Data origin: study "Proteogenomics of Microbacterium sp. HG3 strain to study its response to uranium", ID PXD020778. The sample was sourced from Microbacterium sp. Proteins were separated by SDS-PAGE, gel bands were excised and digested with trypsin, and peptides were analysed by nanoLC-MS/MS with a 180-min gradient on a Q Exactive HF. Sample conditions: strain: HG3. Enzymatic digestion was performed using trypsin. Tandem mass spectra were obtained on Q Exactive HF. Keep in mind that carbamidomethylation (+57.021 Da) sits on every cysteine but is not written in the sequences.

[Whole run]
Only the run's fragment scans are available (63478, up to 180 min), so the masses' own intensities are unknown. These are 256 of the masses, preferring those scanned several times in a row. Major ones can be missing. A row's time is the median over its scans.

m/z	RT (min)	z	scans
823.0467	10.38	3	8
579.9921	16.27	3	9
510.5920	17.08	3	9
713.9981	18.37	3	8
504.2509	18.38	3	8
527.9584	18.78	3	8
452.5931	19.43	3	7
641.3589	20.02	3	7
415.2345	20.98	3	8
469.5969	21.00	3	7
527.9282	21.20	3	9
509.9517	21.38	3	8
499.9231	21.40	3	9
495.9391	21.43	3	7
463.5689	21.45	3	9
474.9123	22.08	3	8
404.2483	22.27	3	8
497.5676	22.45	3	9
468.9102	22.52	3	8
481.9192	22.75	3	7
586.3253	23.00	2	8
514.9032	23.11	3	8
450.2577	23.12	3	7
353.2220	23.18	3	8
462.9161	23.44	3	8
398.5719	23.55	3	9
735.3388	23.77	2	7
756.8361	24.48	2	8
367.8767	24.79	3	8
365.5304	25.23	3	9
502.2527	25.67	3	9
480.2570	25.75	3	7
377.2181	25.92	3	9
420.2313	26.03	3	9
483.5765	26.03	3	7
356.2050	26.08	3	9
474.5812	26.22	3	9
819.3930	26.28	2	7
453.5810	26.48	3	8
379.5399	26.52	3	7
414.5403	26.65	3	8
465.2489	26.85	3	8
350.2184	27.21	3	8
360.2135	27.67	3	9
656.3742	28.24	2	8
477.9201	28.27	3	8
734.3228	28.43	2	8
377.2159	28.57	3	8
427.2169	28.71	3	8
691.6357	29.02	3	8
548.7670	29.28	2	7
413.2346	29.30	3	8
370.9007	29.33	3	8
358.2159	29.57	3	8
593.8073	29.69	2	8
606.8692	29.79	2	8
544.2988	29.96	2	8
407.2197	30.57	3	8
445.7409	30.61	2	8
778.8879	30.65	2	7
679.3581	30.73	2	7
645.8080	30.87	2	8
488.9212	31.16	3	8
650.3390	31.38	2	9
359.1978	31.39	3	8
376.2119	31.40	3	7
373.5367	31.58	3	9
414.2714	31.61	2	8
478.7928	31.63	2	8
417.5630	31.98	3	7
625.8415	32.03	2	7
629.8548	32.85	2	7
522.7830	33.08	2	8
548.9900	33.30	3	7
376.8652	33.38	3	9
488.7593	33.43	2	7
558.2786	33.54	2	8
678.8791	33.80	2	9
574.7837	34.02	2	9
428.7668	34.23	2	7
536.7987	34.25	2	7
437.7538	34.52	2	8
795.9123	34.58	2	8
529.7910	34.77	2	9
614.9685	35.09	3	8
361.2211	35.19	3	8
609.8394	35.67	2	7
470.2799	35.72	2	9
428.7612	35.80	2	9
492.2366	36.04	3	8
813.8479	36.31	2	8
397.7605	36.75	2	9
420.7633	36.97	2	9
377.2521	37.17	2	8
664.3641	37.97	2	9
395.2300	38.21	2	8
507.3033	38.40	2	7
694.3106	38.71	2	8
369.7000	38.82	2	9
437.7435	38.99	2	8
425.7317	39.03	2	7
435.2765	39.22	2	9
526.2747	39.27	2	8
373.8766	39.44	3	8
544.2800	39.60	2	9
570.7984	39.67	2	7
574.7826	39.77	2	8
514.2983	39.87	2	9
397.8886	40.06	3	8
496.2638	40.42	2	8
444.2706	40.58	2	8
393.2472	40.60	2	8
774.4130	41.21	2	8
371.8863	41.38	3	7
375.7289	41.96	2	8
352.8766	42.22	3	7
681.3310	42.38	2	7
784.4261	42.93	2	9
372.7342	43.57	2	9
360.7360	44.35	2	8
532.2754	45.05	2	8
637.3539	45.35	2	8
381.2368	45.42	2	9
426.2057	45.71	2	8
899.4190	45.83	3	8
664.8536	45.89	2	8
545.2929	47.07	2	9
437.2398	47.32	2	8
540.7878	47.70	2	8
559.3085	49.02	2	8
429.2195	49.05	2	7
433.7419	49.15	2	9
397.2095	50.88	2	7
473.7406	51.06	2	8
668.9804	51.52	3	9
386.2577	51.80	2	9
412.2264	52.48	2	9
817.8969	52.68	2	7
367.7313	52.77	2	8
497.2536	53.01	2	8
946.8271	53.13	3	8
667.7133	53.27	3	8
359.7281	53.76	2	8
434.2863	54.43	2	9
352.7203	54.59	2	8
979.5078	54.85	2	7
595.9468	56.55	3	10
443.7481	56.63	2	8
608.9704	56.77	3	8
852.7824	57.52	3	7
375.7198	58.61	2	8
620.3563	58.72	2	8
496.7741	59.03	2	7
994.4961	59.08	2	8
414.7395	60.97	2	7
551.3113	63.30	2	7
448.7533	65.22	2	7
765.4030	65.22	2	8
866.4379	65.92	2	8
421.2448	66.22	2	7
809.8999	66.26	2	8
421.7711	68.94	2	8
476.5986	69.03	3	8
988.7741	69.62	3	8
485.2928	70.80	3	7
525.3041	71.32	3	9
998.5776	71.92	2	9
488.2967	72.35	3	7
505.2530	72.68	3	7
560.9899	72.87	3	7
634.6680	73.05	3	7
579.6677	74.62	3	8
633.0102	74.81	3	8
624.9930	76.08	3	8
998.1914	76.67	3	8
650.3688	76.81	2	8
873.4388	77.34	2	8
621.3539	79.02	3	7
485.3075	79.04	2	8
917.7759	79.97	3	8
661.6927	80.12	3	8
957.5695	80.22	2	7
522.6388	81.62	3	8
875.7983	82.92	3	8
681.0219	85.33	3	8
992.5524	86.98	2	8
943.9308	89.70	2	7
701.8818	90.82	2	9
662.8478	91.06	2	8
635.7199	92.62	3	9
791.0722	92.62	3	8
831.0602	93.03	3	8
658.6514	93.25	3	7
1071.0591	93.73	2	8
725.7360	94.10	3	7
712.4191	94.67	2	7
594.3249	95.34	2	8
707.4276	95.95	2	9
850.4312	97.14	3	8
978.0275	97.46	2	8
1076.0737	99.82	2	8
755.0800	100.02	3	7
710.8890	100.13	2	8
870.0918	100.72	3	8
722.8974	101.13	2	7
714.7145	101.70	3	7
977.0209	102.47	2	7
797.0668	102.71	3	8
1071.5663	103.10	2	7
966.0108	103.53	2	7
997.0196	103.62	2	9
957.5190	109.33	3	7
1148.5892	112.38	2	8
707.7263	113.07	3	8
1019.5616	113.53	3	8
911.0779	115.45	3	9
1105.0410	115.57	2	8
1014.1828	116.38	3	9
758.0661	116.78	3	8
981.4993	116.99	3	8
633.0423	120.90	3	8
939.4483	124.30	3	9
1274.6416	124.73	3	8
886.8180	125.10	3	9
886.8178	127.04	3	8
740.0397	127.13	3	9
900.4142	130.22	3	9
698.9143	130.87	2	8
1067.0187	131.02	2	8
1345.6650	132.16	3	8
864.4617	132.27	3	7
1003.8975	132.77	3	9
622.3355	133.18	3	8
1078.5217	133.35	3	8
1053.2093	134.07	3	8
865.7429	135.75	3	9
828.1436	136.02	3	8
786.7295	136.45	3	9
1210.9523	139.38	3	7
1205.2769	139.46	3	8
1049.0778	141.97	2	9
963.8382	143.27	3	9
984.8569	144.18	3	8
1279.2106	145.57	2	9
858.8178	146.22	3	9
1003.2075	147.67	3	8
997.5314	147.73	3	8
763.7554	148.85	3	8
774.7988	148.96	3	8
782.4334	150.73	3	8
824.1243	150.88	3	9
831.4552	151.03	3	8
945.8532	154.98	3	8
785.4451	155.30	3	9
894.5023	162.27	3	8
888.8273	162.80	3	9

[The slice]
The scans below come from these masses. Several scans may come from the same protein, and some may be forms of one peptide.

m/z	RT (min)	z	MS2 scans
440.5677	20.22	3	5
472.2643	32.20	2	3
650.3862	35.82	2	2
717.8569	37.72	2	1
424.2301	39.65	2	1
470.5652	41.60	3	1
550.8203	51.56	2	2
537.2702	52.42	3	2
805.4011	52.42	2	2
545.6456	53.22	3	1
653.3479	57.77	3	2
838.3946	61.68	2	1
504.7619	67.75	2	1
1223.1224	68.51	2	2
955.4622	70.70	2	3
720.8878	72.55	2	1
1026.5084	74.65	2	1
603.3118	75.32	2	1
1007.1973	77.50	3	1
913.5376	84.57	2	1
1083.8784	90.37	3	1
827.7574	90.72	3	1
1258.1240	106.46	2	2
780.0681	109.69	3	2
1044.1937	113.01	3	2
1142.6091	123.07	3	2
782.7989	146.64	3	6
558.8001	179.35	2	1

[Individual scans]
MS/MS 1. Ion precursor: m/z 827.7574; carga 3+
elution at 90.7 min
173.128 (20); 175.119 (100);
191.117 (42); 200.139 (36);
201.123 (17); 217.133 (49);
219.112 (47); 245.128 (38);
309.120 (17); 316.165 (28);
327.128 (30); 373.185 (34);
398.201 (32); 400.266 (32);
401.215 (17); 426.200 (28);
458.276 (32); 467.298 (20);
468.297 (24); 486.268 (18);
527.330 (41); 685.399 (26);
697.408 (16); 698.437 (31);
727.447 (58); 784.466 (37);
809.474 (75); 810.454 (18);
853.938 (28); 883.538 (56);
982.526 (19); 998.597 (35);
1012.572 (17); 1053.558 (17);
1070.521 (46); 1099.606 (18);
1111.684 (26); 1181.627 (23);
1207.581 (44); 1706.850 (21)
Sequences that fit:
#1 AFAPFAGIPGVFVHGSNDVAAPSPR (prob. 0.90)
Interpreted peaks: y1 at 175.12 | a2 at 191.12 | b2 at 219.11 | internal FAP at 316.17 | internal PFAG at 373.19 | y8-NH3^2 at 398.20 | internal PGVF at 401.22 | internal PFAGI at 486.27 | y7 at 697.41 | y17^2 at 853.94 | y11 at 1070.52 | y12 at 1207.58 | y17 at 1706.85

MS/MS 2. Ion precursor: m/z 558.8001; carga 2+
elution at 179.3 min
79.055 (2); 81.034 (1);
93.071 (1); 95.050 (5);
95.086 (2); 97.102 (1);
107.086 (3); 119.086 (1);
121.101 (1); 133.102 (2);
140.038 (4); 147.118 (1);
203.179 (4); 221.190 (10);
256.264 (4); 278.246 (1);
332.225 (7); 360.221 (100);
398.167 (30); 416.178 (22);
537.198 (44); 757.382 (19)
Sequences that fit:
#1 KTPETAEAAAK (prob. 0.40)
Interpreted peaks: y4 at 360.22 | b7 at 757.38

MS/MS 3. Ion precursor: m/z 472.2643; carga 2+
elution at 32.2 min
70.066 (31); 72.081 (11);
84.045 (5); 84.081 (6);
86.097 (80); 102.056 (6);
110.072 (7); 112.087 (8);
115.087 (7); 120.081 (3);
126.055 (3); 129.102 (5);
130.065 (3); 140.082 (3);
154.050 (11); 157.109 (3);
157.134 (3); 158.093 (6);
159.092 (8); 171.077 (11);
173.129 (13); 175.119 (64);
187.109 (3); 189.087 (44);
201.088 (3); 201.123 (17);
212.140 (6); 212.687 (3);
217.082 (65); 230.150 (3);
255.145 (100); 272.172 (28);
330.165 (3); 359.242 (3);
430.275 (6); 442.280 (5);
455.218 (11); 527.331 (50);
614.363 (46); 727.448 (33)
Sequences that fit:
#1 TDISPAALR (prob. 0.50)
#2 SEISPAALR (prob. 0.45)
More than one sequence is compatible with the scan.
Interpreted peaks under the best match: P immonium at 70.07 | L/I immonium at 86.10 | R-NH3 immonium at 112.09 | y1-H2O at 157.11 | y1-NH3 at 158.09 | internal IS-CO at 173.13 | y1 at 175.12 | a2 at 189.09 | internal IS at 201.12 | b2 at 217.08 | b3 at 330.17 | y3 at 359.24 | y4 at 430.28 | y5 at 527.33 | y6 at 614.36 | y7 at 727.45

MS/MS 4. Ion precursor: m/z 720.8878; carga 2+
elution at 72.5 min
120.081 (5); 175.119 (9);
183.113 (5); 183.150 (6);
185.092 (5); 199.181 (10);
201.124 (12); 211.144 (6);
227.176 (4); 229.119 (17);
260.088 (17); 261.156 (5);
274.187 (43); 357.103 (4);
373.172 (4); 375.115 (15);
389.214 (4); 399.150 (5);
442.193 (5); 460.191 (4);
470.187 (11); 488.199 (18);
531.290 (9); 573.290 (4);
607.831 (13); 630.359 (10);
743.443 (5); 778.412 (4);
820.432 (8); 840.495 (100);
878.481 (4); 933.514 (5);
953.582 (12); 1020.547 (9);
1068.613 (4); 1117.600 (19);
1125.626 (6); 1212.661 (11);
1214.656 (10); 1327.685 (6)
Sequences that fit:
#1 IDSGDLPIVAADVR (prob. 0.99)
Interpreted peaks: y1 at 175.12 | internal LP-CO at 183.15 | a2 at 201.12 | internal LP at 211.14 | b2 at 229.12 | internal DSG at 260.09 | y2 at 274.19 | b4 at 373.17 | internal DSGD at 375.12 | y3 at 389.21 | b5-H2O at 470.19 | b5 at 488.20 | y5 at 531.29 | y6 at 630.36 | y7 at 743.44 | y8 at 840.50 | y9 at 953.58 | y10 at 1068.61 | y11 at 1125.63 | y12 at 1212.66 | y13 at 1327.69

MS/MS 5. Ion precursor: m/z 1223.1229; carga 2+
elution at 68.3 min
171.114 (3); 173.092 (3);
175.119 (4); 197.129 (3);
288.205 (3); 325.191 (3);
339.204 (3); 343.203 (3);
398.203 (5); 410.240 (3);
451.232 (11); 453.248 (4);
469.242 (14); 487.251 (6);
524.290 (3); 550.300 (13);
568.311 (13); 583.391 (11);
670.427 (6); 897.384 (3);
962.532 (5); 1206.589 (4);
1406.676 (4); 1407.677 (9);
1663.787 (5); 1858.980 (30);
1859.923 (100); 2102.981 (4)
Sequences that fit: unassigned
Several fragments fit a peptide of similar m/z: AVATGSVPVQQAEEDEYSPVVIR/2 at m/z 1222.62, with b2 at 171.11 | y1 at 175.12 | y2 at 288.21 | b6 at 487.25 | y5 at 583.39 | y6 at 670.43 | y8 at 962.53 | y12 at 1406.68

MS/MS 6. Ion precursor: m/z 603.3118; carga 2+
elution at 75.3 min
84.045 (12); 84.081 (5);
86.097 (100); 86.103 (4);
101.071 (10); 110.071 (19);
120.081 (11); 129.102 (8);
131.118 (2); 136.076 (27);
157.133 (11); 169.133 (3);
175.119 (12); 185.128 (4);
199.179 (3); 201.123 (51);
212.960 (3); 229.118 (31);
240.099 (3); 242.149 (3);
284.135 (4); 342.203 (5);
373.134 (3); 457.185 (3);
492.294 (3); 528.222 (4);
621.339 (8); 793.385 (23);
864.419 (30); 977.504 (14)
Sequences that fit:
#1 DILAGDEAVFR (prob. 0.99)
Protein: ATP-dependent RNA helicase HrpA (hrpA, A0ACD4B3C7, Microbacterium maritypicum)
Interpreted peaks: E-H2O immonium at 84.05 | L/I immonium at 86.10 | F immonium at 120.08 | internal LA-CO at 157.13 | y1 at 175.12 | internal LA at 185.13 | a2 at 201.12 | b2 at 229.12 | internal LAG at 242.15 | b3 at 342.20 | internal AGDE at 373.13 | y4 at 492.29 | y5 at 621.34 | y7 at 793.39 | y8 at 864.42 | y9 at 977.50

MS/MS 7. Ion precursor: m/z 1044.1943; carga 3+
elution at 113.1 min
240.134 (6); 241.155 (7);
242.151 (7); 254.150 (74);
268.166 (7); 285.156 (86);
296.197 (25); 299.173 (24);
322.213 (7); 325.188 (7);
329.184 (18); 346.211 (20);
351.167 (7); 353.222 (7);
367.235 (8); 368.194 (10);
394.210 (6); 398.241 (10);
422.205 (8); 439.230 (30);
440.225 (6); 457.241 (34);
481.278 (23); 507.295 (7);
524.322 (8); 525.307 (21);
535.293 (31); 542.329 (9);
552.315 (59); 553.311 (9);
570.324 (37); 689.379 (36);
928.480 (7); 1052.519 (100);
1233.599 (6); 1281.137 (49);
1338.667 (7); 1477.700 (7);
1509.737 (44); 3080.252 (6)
Sequences that fit:
#1 ATVGQLPVVYTGPVDRYFDYAEGALSWR (prob. 0.60)
Interpreted peaks: internal QL at 242.15 | b3-H2O at 254.15 | internal VGQ at 285.16 | internal PVV at 296.20 | internal GQL at 299.17 | b4 at 329.18 | internal VGQL at 398.24 | b5-H2O at 439.23 | b5-NH3 at 440.23 | b5 at 457.24 | b6-H2O at 552.32 | b6-NH3 at 553.31 | b6 at 570.32 | y6 at 689.38 | y9 at 1052.52 | y22^2 at 1281.14 | y12 at 1477.70

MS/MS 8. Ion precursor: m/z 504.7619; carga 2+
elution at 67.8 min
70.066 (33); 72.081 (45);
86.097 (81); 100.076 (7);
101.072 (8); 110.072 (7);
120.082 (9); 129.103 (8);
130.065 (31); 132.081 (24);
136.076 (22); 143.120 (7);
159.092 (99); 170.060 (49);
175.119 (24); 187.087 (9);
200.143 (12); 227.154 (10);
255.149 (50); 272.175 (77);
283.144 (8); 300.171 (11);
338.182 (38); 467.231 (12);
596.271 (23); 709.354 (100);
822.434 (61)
Sequences that fit:
#1 WLLEEYR (prob. 0.99)
Protein: ATP-dependent RNA helicase HrpA (hrpA, A0ACD4B3C7, Microbacterium maritypicum)
Interpreted peaks: L/I immonium at 86.10 | Y immonium at 136.08 | W immonium at 159.09 | y1 at 175.12 | a2 at 272.18 | b2 at 300.17 | y2 at 338.18 | y3 at 467.23 | y4 at 596.27 | y5 at 709.35 | y6 at 822.43

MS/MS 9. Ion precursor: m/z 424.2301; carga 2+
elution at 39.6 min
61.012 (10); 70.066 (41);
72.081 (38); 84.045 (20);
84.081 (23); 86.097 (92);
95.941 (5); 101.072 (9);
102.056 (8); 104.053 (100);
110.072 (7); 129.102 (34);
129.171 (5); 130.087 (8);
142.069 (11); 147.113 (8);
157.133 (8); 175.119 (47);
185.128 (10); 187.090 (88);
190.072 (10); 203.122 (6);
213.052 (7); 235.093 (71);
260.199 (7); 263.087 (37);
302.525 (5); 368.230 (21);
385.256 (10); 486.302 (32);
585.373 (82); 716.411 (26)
Sequences that fit:
#1 MMVTPLR (prob. 0.99)
Interpreted peaks: P immonium at 70.07 | V immonium at 72.08 | L/I immonium at 86.10 | M immonium at 104.05 | y1 at 175.12 | a2 at 235.09 | b2 at 263.09 | y3-NH3 at 368.23 | y3 at 385.26 | y4 at 486.30 | y5 at 585.37 | y6 at 716.41

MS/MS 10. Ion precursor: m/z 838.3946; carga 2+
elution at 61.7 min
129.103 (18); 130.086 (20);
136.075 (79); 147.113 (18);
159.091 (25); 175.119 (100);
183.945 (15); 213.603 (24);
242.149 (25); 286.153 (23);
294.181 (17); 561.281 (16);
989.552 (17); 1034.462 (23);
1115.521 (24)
Sequences that fit:
#1 ERENLSWAEWAER (prob. 0.90)
Protein: ROK family protein (F6W70_09005, A0AAD3X4Z5, Microbacterium maritypicum)
Interpreted peaks: W immonium at 159.09 | y1 at 175.12 | b2 at 286.15 | y4 at 561.28 | y8 at 1034.46 | b9 at 1115.52

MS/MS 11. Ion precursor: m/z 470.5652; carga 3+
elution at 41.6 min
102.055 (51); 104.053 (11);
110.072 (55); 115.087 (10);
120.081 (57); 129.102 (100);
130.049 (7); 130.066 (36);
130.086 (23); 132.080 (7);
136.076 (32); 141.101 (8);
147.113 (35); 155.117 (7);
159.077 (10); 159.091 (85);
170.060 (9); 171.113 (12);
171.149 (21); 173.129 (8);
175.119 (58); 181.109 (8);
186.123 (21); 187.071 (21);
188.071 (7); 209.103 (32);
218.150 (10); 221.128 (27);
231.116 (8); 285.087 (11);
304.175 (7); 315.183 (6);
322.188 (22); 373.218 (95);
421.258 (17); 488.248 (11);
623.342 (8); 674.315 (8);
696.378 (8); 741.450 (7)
Sequences that fit:
#1 HALVEGEWDPTR (prob. 0.99)
Protein: ATP-dependent RNA helicase HrpA (hrpA, A0ACD4B3C7, Microbacterium maritypicum)
Interpreted peaks: E immonium at 102.06 | H immonium at 110.07 | internal EG-CO at 159.08 | W immonium at 159.09 | y1 at 175.12 | a2 at 181.11 | internal EG at 187.07 | b2 at 209.10 | b3-H2O at 304.18 | b3 at 322.19 | y3 at 373.22 | b4 at 421.26 | y4 at 488.25

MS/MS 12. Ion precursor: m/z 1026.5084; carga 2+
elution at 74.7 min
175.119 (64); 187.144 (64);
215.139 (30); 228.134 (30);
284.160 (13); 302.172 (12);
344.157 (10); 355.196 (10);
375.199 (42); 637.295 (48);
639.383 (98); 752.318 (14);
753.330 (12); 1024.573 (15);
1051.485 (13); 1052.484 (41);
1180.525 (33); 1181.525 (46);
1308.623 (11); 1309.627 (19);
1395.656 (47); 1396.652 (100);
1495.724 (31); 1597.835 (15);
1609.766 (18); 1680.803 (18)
Sequences that fit:
#1 TLSAANVSKEWIDFDAER (prob. 0.99)
Protein: ROK family protein (F6W70_09005, A0AAD3X4Z5, Microbacterium maritypicum)
Interpreted peaks: y1 at 175.12 | a2 at 187.14 | b2 at 215.14 | b3-H2O at 284.16 | b3 at 302.17 | internal SAAN at 344.16 | b4-H2O at 355.20 | y3 at 375.20 | y5 at 637.30 | y6 at 752.32 | y8 at 1051.49 | y9 at 1180.53 | y9 M+1 at 1181.53 | y10 at 1308.62 | y11 at 1395.66

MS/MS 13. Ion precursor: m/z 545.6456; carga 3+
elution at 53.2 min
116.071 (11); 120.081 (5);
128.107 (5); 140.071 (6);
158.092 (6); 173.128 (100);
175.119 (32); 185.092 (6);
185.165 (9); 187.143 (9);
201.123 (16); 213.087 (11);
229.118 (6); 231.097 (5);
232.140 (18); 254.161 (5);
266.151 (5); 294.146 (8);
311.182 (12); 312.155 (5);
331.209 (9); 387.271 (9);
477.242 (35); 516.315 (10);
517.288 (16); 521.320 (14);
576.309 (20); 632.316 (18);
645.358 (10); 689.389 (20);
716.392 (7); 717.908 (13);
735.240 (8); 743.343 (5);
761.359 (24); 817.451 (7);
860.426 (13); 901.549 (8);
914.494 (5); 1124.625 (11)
Sequences that fit:
#1 SLPGRPLPTAEELVR (prob. 0.99)
Interpreted peaks: y1-NH3 at 158.09 | a2 at 173.13 | y1 at 175.12 | b2 at 201.12 | internal RP at 254.16 | internal PGR at 311.18 | y3 at 387.27 | y4 at 516.32 | internal PGRPL at 521.32 | y5 at 645.36 | y6 at 716.39 | y13^2 at 717.91 | y8 at 914.49 | y10 at 1124.63
Likely interfering peptide: ETVEDWVGR/2 at m/z 545.76, with b2 at 231.10 | y2 at 232.14 | y3 at 331.21 | y4 at 517.29 | y5 at 632.32 | y6 at 761.36 | y7 at 860.43

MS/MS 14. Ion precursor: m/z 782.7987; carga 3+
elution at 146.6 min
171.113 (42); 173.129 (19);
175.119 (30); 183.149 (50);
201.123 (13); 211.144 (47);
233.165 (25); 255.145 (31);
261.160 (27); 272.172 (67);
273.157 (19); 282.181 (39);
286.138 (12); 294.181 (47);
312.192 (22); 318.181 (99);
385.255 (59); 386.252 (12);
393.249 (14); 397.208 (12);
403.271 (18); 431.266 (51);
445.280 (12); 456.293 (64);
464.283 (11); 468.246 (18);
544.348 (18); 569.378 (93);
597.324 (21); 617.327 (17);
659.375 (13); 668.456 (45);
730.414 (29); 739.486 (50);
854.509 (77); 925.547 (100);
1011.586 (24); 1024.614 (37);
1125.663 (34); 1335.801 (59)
Sequences that fit:
#1 AVFLLDAPLAPLTVADAVIALPR (prob. 0.99)
Interpreted peaks: b2 at 171.11 | internal TV-CO at 173.13 | y1 at 175.12 | internal PL-CO at 183.15 | internal TV at 201.12 | internal PL at 211.14 | internal FL-CO at 233.17 | y2-NH3 at 255.15 | internal FL at 261.16 | y2 at 272.17 | internal APL at 282.18 | internal VAD at 286.14 | internal PLT-H2O at 294.18 | internal PLT at 312.19 | b3 at 318.18 | y3 at 385.26 | internal LDAP at 397.21 | a4 at 403.27 | b4 at 431.27 | y4 at 456.29 | b5 at 544.35 | y5 at 569.38 | internal PLTVAD at 597.32 | b6 at 659.38 | b7 at 730.41 | y7 at 739.49 | y8 at 854.51 | y9 at 925.55 | b10 at 1011.59 | y10 at 1024.61 | y11 at 1125.66 | y13 at 1335.80

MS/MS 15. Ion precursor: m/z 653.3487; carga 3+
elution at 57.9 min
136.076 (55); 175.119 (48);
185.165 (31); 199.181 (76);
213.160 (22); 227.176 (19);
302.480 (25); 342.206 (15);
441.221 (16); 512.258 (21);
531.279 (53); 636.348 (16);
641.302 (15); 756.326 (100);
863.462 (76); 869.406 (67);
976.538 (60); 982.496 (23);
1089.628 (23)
Sequences that fit:
#1 LLTRYDTIIIDEAHER (prob. 0.99)
Protein: ATP-dependent RNA helicase HrpA (hrpA, A0ACD4B3C7, Microbacterium maritypicum)
Interpreted peaks: Y immonium at 136.08 | y1 at 175.12 | a2 at 199.18 | b2 at 227.18 | y3 at 441.22 | y4 at 512.26 | y5 at 641.30 | y6 at 756.33 | b7 at 863.46 | y7 at 869.41 | y8 at 982.50 | b9 at 1089.63

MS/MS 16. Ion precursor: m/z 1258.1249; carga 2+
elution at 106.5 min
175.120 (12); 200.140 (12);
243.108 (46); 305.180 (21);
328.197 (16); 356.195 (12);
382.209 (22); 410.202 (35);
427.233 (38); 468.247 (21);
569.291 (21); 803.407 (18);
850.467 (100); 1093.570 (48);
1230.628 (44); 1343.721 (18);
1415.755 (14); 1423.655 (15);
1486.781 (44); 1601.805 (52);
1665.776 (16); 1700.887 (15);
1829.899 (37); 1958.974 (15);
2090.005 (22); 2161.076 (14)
Sequences that fit:
#1 GANLAMEEVDAAIHGWPLATYGTK (prob. 0.90)
Interpreted peaks: b3 at 243.11 | y3 at 305.18 | a4 at 328.20 | b4 at 356.20 | b5-NH3 at 410.20 | b5 at 427.23 | y4 at 468.25 | y5 at 569.29 | y8 at 850.47 | y10 at 1093.57 | y11 at 1230.63 | y12 at 1343.72 | b16 at 1665.78

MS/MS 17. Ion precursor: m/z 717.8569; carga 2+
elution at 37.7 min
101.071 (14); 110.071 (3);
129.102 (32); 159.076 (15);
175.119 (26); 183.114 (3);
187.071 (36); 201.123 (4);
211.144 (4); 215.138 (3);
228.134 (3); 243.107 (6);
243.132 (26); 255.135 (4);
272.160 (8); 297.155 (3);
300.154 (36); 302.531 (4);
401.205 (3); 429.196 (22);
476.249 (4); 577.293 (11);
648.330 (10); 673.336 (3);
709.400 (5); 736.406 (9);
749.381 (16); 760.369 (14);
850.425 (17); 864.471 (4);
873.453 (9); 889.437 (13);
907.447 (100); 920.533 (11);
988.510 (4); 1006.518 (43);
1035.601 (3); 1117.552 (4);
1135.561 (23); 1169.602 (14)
Sequences that fit:
#1 DALEVGTTATTAER (prob. 0.99)
Protein: Peptide ABC transporter permease (MLI01_15150, A0A4Y4B875, Microbacterium maritypicum)
Interpreted peaks: a2 at 159.08 | y1 at 175.12 | b2 at 187.07 | internal LE-CO at 215.14 | internal LE at 243.13 | a3 at 272.16 | b3 at 300.15 | a4 at 401.21 | b4 at 429.20 | y4 at 476.25 | y5 at 577.29 | y6 at 648.33 | y7 at 749.38 | y8 at 850.43 | y9-H2O at 889.44 | y9 at 907.45 | y10-H2O at 988.51 | y10 at 1006.52 | y11-H2O at 1117.55 | y11 at 1135.56

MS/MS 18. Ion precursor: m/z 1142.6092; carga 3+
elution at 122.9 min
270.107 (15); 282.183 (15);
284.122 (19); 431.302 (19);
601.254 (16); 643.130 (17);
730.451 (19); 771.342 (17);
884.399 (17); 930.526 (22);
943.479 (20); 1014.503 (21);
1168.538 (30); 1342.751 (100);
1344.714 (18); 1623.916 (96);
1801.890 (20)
Sequences that fit: unassigned

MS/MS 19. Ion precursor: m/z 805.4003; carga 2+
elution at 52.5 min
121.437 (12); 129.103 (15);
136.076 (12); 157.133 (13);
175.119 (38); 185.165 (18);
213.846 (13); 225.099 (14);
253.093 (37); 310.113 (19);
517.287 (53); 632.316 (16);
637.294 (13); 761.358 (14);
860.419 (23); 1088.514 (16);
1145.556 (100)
Sequences that fit:
#1 IVDHGDIVEDGWVR (prob. 0.99)
Interpreted peaks: y1 at 175.12 | a2 at 185.17 | internal DH-CO at 225.10 | internal DH at 253.09 | internal DHG at 310.11 | y4 at 517.29 | y5 at 632.32 | b6 at 637.29 | y6 at 761.36 | y7 at 860.42 | y10 at 1145.56

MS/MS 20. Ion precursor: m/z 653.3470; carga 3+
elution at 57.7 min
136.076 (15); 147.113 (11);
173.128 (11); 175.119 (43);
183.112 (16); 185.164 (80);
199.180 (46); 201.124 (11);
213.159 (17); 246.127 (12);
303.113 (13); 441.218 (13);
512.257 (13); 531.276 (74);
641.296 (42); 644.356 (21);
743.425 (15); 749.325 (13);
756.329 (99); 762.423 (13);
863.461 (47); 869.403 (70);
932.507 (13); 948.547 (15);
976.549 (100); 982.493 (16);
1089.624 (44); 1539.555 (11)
Same precursor as scan 15 and at about the same time. The peaks in common include scan 15's b9, y1, y3, y4, y5, y6, y7 and y8.
Sequences that fit:
#1 LLTRYDTIIIDEAHER (prob. 0.99)
Protein: ATP-dependent RNA helicase HrpA (hrpA, A0ACD4B3C7, Microbacterium maritypicum)
Interpreted peaks: Y immonium at 136.08 | y1 at 175.12 | a2 at 199.18 | y3 at 441.22 | y4 at 512.26 | y5 at 641.30 | y6 at 756.33 | b6 at 762.42 | b7 at 863.46 | y7 at 869.40 | a8 at 948.55 | b8 at 976.55 | y8 at 982.49 | b9 at 1089.62

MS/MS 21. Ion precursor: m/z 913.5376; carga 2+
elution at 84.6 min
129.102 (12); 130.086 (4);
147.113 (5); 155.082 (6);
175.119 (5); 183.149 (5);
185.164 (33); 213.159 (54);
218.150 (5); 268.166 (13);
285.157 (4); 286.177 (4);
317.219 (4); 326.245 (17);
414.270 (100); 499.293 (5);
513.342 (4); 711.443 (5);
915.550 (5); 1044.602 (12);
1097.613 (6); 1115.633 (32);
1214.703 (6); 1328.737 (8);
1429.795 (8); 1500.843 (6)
Sequences that fit:
#1 VILATNVAETSLTVPGIK (prob. 0.99)
Protein: ATP-dependent RNA helicase HrpA (hrpA, A0ACD4B3C7, Microbacterium maritypicum)
Interpreted peaks: y1-H2O at 129.10 | y1-NH3 at 130.09 | y1 at 147.11 | internal PG at 155.08 | a2 at 185.16 | b2 at 213.16 | internal PGI at 268.17 | internal NVA at 285.16 | internal LAT at 286.18 | y3 at 317.22 | b3 at 326.25 | y4 at 414.27 | y5 at 513.34 | b7 at 711.44 | y9 at 915.55 | y10 at 1044.60 | y11-H2O at 1097.61 | y11 at 1115.63 | y12 at 1214.70 | y13 at 1328.74 | y14 at 1429.80 | y15 at 1500.84

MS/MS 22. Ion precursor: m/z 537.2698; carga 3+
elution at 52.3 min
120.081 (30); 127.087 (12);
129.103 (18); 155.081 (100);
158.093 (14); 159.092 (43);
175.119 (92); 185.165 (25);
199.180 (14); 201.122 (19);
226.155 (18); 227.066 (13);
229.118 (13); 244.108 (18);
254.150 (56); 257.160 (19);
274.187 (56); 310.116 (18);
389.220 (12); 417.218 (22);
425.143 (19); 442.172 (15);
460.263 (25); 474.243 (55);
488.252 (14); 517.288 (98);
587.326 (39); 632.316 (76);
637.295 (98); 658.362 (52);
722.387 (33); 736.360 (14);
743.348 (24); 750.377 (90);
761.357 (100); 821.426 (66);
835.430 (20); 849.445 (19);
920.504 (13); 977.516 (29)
The same neutral mass as scan 19, at another charge and at about the same time. Shared peaks include scan 19's b6, y1, y4, y5 and y6.
Sequences that fit:
#1 IVDHGDIVEDGWVR (prob. 0.99)
Interpreted peaks: y1-NH3 at 158.09 | W immonium at 159.09 | y1 at 175.12 | a2 at 185.17 | internal DI-CO at 201.12 | internal DI at 229.12 | internal GW at 244.11 | y2-NH3 at 257.16 | y2 at 274.19 | internal DHG at 310.12 | internal DHGD at 425.14 | y3 at 460.26 | y4 at 517.29 | y5 at 632.32 | b6 at 637.30 | a7 at 722.39 | y6-H2O at 743.35 | b7 at 750.38 | y6 at 761.36 | b8 at 849.45

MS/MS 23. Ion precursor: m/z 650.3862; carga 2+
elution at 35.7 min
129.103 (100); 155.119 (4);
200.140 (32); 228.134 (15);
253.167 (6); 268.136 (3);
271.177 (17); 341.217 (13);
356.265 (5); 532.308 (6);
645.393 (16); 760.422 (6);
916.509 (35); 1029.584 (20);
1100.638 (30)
Sequences that fit:
#1 AKAIGVDIGGTGIK (prob. 0.90)
Protein: ROK family protein (F6W70_09005, A0AAD3X4Z5, Microbacterium maritypicum)
Interpreted peaks: y1-H2O at 129.10 | b2 at 200.14 | internal IGG at 228.13 | b3-H2O at 253.17 | b3 at 271.18 | internal AIGV at 341.22 | y6 at 532.31 | y7 at 645.39 | y8 at 760.42 | y10 at 916.51 | y11 at 1029.58 | y12 at 1100.64

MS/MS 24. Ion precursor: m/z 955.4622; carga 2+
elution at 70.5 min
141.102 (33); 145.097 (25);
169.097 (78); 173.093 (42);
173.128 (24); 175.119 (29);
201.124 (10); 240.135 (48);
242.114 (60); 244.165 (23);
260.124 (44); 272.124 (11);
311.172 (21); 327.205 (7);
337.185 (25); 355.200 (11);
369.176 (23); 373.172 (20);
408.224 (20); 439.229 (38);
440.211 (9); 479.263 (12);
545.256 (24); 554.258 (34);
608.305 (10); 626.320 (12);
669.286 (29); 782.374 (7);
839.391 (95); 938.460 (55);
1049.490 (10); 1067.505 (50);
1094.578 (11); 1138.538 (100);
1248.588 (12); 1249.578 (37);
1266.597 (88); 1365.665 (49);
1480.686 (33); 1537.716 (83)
Sequences that fit:
#1 TASIGDVQAEVGIDDYTR (prob. 0.99)
Interpreted peaks: a2 at 145.10 | b2 at 173.09 | internal SI-CO at 173.13 | y1 at 175.12 | internal SI at 201.12 | b3-H2O at 242.11 | b3 at 260.12 | internal GDV at 272.12 | b4-H2O at 355.20 | internal SIGD at 373.17 | y3 at 439.23 | b6 at 545.26 | y4 at 554.26 | b7-H2O at 626.32 | y5 at 669.29 | y6 at 782.37 | y7 at 839.39 | y8 at 938.46 | y9-H2O at 1049.49 | y9 at 1067.51 | y10 at 1138.54 | y11-H2O at 1248.59 | y11-NH3 at 1249.58 | y11 at 1266.60 | y12 at 1365.67 | y13 at 1480.69 | y14 at 1537.72

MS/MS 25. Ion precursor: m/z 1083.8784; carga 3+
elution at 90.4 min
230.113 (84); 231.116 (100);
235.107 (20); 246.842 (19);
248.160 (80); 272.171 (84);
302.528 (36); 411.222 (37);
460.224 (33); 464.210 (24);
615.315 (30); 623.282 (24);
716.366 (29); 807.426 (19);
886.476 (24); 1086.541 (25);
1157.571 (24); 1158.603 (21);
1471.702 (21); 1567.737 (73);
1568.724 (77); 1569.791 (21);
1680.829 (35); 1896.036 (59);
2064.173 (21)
Sequences that fit:
#1 MVTQYALAGHDGLLVIGTDHAAEAVTGFYTK (prob. 0.90)
Interpreted peaks: internal TQ at 230.11 | b2 at 231.12 | internal YA at 235.11 | y2 at 248.16 | y3 at 411.22 | b4 at 460.22 | internal TQYA at 464.21 | y5 at 615.32 | b5 at 623.28 | y6 at 716.37 | y8 at 886.48 | y10 at 1086.54 | y11 at 1157.57 | y15 at 1567.74 | b15 at 1569.79 | y16 at 1680.83

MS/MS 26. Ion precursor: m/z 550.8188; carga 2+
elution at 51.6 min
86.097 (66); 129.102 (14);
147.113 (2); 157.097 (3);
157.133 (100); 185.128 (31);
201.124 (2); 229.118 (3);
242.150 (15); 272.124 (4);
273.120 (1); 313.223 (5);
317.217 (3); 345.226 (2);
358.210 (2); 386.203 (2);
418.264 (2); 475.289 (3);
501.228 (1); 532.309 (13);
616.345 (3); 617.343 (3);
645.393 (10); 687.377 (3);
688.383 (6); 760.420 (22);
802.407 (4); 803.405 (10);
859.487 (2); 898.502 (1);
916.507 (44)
Compared with scan 23, the neutral mass is about 199.13 Da lighter. The peaks in common include that scan's y6, y7, y8 and y10.
Sequences that fit:
#1 AIGVDIGGTGIK (prob. 0.99)
Protein: ROK family protein (F6W70_09005, A0AAD3X4Z5, Microbacterium maritypicum)
Interpreted peaks: L/I immonium at 86.10 | y1-H2O at 129.10 | y1 at 147.11 | internal GV at 157.10 | a2 at 157.13 | b2 at 185.13 | internal DI-CO at 201.12 | internal DI at 229.12 | b3 at 242.15 | internal GVD at 272.12 | internal GGTG at 273.12 | y3 at 317.22 | y4 at 418.26 | y5 at 475.29 | y6 at 532.31 | y7 at 645.39 | y8 at 760.42 | y9 at 859.49 | y10-H2O at 898.50 | y10 at 916.51
Likely interfering peptide: AIIDAGVDVAR/2 at m/z 550.31, with y3 at 345.23 | y6 at 616.35 | y7 at 687.38 | y8 at 802.41

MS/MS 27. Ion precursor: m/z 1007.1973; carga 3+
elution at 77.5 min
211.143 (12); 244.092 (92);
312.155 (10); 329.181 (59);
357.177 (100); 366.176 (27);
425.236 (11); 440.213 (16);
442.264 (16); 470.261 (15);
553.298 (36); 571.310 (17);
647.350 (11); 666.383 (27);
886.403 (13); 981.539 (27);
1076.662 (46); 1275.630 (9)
Sequences that fit:
#1 GADILTLEEDPQGPFFPDKQPRPPVVR at M+1 (prob. 0.60)
Interpreted peaks: b3 at 244.09 | a4 at 329.18 | b4 at 357.18 | a5 at 442.26 | b5 at 470.26 | b6-H2O at 553.30 | b6 at 571.31 | b7-H2O at 666.38 | y17^2 at 981.54 | y9 at 1076.66

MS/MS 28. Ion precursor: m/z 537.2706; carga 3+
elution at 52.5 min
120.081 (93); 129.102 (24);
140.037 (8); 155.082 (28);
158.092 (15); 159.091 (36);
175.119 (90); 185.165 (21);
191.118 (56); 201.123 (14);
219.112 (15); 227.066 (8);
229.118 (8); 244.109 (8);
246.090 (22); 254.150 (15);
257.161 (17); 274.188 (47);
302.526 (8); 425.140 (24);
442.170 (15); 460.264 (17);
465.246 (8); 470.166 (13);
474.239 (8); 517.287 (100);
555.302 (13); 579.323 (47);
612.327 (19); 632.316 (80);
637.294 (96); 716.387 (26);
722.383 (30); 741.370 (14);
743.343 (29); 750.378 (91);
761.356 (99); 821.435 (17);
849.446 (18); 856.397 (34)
Same precursor as scan 22 and at about the same time. The peaks in common include scan 22's b7, b8, y1, y2, y3, y4, y5 and y6.
Sequences that fit:
#1 IVDHGDIVEDGWVR (prob. 0.99)
Interpreted peaks: y1-NH3 at 158.09 | W immonium at 159.09 | y1 at 175.12 | a2 at 185.17 | internal DI-CO at 201.12 | internal DI at 229.12 | internal GW at 244.11 | y2-NH3 at 257.16 | y2 at 274.19 | internal DHGD at 425.14 | y3 at 460.26 | b4 at 465.25 | y4 at 517.29 | y5 at 632.32 | b6 at 637.29 | a7 at 722.38 | y6-H2O at 743.34 | b7 at 750.38 | y6 at 761.36 | b8 at 849.45
Likely interfering peptide: AFDEGPWPR/2 at m/z 537.75, with b2 at 219.11 | y4 at 555.30 | y5 at 612.33 | y6 at 741.37 | y7 at 856.40

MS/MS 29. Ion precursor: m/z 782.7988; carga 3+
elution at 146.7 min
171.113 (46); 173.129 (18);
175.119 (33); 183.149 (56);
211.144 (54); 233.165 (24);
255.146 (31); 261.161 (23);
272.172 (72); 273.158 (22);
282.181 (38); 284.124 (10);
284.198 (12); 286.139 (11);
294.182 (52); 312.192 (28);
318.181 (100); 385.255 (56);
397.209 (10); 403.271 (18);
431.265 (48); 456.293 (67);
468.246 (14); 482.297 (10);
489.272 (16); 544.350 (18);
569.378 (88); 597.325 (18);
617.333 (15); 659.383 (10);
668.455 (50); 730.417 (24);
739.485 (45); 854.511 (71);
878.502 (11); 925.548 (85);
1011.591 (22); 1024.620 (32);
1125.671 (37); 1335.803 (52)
The same precursor as scan 14 and at about the same time. Shared peaks include scan 14's y4, y5, y7, y8, y9, y10, y11 and y13.
Sequences that fit:
#1 AVFLLDAPLAPLTVADAVIALPR (prob. 0.99)
Interpreted peaks: b2 at 171.11 | y1 at 175.12 | internal PL-CO at 183.15 | internal PL at 211.14 | internal FL-CO at 233.17 | y2-NH3 at 255.15 | internal FL at 261.16 | y2 at 272.17 | internal APL at 282.18 | internal DAP at 284.12 | internal AVI at 284.20 | internal VAD at 286.14 | internal PLT-H2O at 294.18 | internal PLT at 312.19 | b3 at 318.18 | y3 at 385.26 | internal LDAP at 397.21 | a4 at 403.27 | b4 at 431.27 | y4 at 456.29 | internal PLTVA at 482.30 | internal FLLD at 489.27 | b5 at 544.35 | y5 at 569.38 | internal PLTVAD at 597.33 | b6 at 659.38 | b7 at 730.42 | y7 at 739.49 | y8 at 854.51 | y9 at 925.55 | b10 at 1011.59 | y10 at 1024.62 | y11 at 1125.67 | y13 at 1335.80

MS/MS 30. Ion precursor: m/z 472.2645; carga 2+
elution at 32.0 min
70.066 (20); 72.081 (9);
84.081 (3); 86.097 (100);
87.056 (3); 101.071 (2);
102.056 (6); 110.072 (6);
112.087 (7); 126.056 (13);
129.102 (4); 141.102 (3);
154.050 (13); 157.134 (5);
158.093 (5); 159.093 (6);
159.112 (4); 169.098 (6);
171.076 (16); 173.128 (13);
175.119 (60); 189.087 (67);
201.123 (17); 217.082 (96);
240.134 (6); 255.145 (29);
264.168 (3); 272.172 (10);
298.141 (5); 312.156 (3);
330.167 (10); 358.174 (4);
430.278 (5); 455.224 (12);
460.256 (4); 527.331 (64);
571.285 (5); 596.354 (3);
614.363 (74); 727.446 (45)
Sequences that fit:
#1 SEISPAALR (prob. 0.60)
#2 TDISPAALR (prob. 0.20)
More than one sequence is compatible with the scan.
Interpreted peaks under the best match: P immonium at 70.07 | L/I immonium at 86.10 | E immonium at 102.06 | R-NH3 immonium at 112.09 | internal PA-CO at 141.10 | y1-NH3 at 158.09 | internal PA at 169.10 | internal IS-CO at 173.13 | y1 at 175.12 | a2 at 189.09 | internal IS at 201.12 | b2 at 217.08 | internal PAA at 240.13 | y5^2 at 264.17 | b3-H2O at 312.16 | b3 at 330.17 | y4 at 430.28 | y5 at 527.33 | y6-H2O at 596.35 | y6 at 614.36 | y7 at 727.45

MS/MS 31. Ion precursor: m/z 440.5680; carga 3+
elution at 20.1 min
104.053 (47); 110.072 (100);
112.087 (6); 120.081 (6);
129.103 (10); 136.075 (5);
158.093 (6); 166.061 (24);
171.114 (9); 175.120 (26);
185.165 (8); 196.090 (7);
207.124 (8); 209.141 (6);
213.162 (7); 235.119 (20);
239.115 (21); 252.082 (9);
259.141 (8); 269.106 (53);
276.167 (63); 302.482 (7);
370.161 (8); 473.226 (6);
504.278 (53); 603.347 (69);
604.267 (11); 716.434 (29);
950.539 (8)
Sequences that fit:
#1 MHTPHLVVETR (prob. 0.99)
Interpreted peaks: M immonium at 104.05 | H immonium at 110.07 | R-NH3 immonium at 112.09 | y1-NH3 at 158.09 | y1 at 175.12 | internal LV-CO at 185.17 | internal PH-CO at 207.12 | internal LV at 213.16 | internal PH at 235.12 | internal HT at 239.12 | y2-NH3 at 259.14 | b2 at 269.11 | y2 at 276.17 | internal HTPH at 473.23 | y4 at 504.28 | y5 at 603.35 | b5 at 604.27 | y6 at 716.43 | y8 at 950.54

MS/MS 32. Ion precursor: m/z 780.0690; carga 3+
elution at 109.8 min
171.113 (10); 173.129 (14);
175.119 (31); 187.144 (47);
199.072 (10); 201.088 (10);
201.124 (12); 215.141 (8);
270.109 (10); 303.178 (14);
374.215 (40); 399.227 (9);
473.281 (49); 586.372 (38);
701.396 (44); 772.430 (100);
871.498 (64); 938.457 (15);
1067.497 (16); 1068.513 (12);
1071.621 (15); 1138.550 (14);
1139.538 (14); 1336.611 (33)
Sequences that fit:
#1 LTVHDLSGDEAESLVADLVAAGR (prob. 0.99)
Interpreted peaks: internal VA at 171.11 | internal TV-CO at 173.13 | y1 at 175.12 | a2 at 187.14 | internal EA at 201.09 | internal TV at 201.12 | b2 at 215.14 | y3 at 303.18 | y4 at 374.22 | internal LVAD at 399.23 | y5 at 473.28 | y6 at 586.37 | y7 at 701.40 | y8 at 772.43 | y9 at 871.50 | b9 at 938.46 | b10 at 1067.50 | y11 at 1071.62 | b11 at 1138.55 | b13-H2O at 1336.61

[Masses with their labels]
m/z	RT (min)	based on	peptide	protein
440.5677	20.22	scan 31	MHTPHLVVETR	-
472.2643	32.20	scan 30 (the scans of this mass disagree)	SEISPAALR (uncertain)	-
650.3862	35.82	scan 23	AKAIGVDIGGTGIK	ROK family protein (A0AAD3X4Z5)
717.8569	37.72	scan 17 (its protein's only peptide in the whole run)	DALEVGTTATTAER	Peptide ABC transporter permease (A0A4Y4B875) (rests on one peptide)
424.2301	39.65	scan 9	MMVTPLR	-
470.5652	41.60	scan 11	HALVEGEWDPTR	hrpA
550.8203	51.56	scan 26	AIGVDIGGTGIK	ROK family protein (A0AAD3X4Z5)
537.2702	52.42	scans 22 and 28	IVDHGDIVEDGWVR	-
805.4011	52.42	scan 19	IVDHGDIVEDGWVR	-
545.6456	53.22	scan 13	SLPGRPLPTAEELVR	-
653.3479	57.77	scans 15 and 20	LLTRYDTIIIDEAHER	hrpA
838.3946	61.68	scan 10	ERENLSWAEWAER	ROK family protein (A0AAD3X4Z5)
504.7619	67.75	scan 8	WLLEEYR	hrpA
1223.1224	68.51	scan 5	unknown	-
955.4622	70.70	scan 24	TASIGDVQAEVGIDDYTR	-
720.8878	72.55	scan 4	IDSGDLPIVAADVR	-
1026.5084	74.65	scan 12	TLSAANVSKEWIDFDAER	ROK family protein (A0AAD3X4Z5)
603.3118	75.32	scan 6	DILAGDEAVFR	hrpA
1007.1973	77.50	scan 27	GADILTLEEDPQGPFFPDKQPRPPVVR at M+1 (uncertain)	-
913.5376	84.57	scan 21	VILATNVAETSLTVPGIK	hrpA
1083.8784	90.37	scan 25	MVTQYALAGHDGLLVIGTDHAAEAVTGFYTK	-
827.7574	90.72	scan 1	AFAPFAGIPGVFVHGSNDVAAPSPR	-
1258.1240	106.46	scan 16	GANLAMEEVDAAIHGWPLATYGTK	-
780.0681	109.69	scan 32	LTVHDLSGDEAESLVADLVAAGR	-
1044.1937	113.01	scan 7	ATVGQLPVVYTGPVDRYFDYAEGALSWR (uncertain)	-
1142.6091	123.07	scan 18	unknown	-
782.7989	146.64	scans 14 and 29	AVFLLDAPLAPLTVADAVIALPR	-
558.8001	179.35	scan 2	KTPETAEAAAK (only a guess)	-

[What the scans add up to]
- Scans 6, 8, 11, 15, 20 and 21: 5 peptides of ATP-dependent RNA helicase HrpA (hrpA, A0ACD4B3C7, Microbacterium maritypicum). These scans cover residues 119-134, 293-310, 730-741, 771-781 and 1284-1290 of its 1316 residues.
- Scans 10, 12, 23 and 26: 4 peptides of ROK family protein (F6W70_09005, A0AAD3X4Z5, Microbacterium maritypicum). These scans cover residues 2-15, 77-94 and 176-188 of its 248 residues.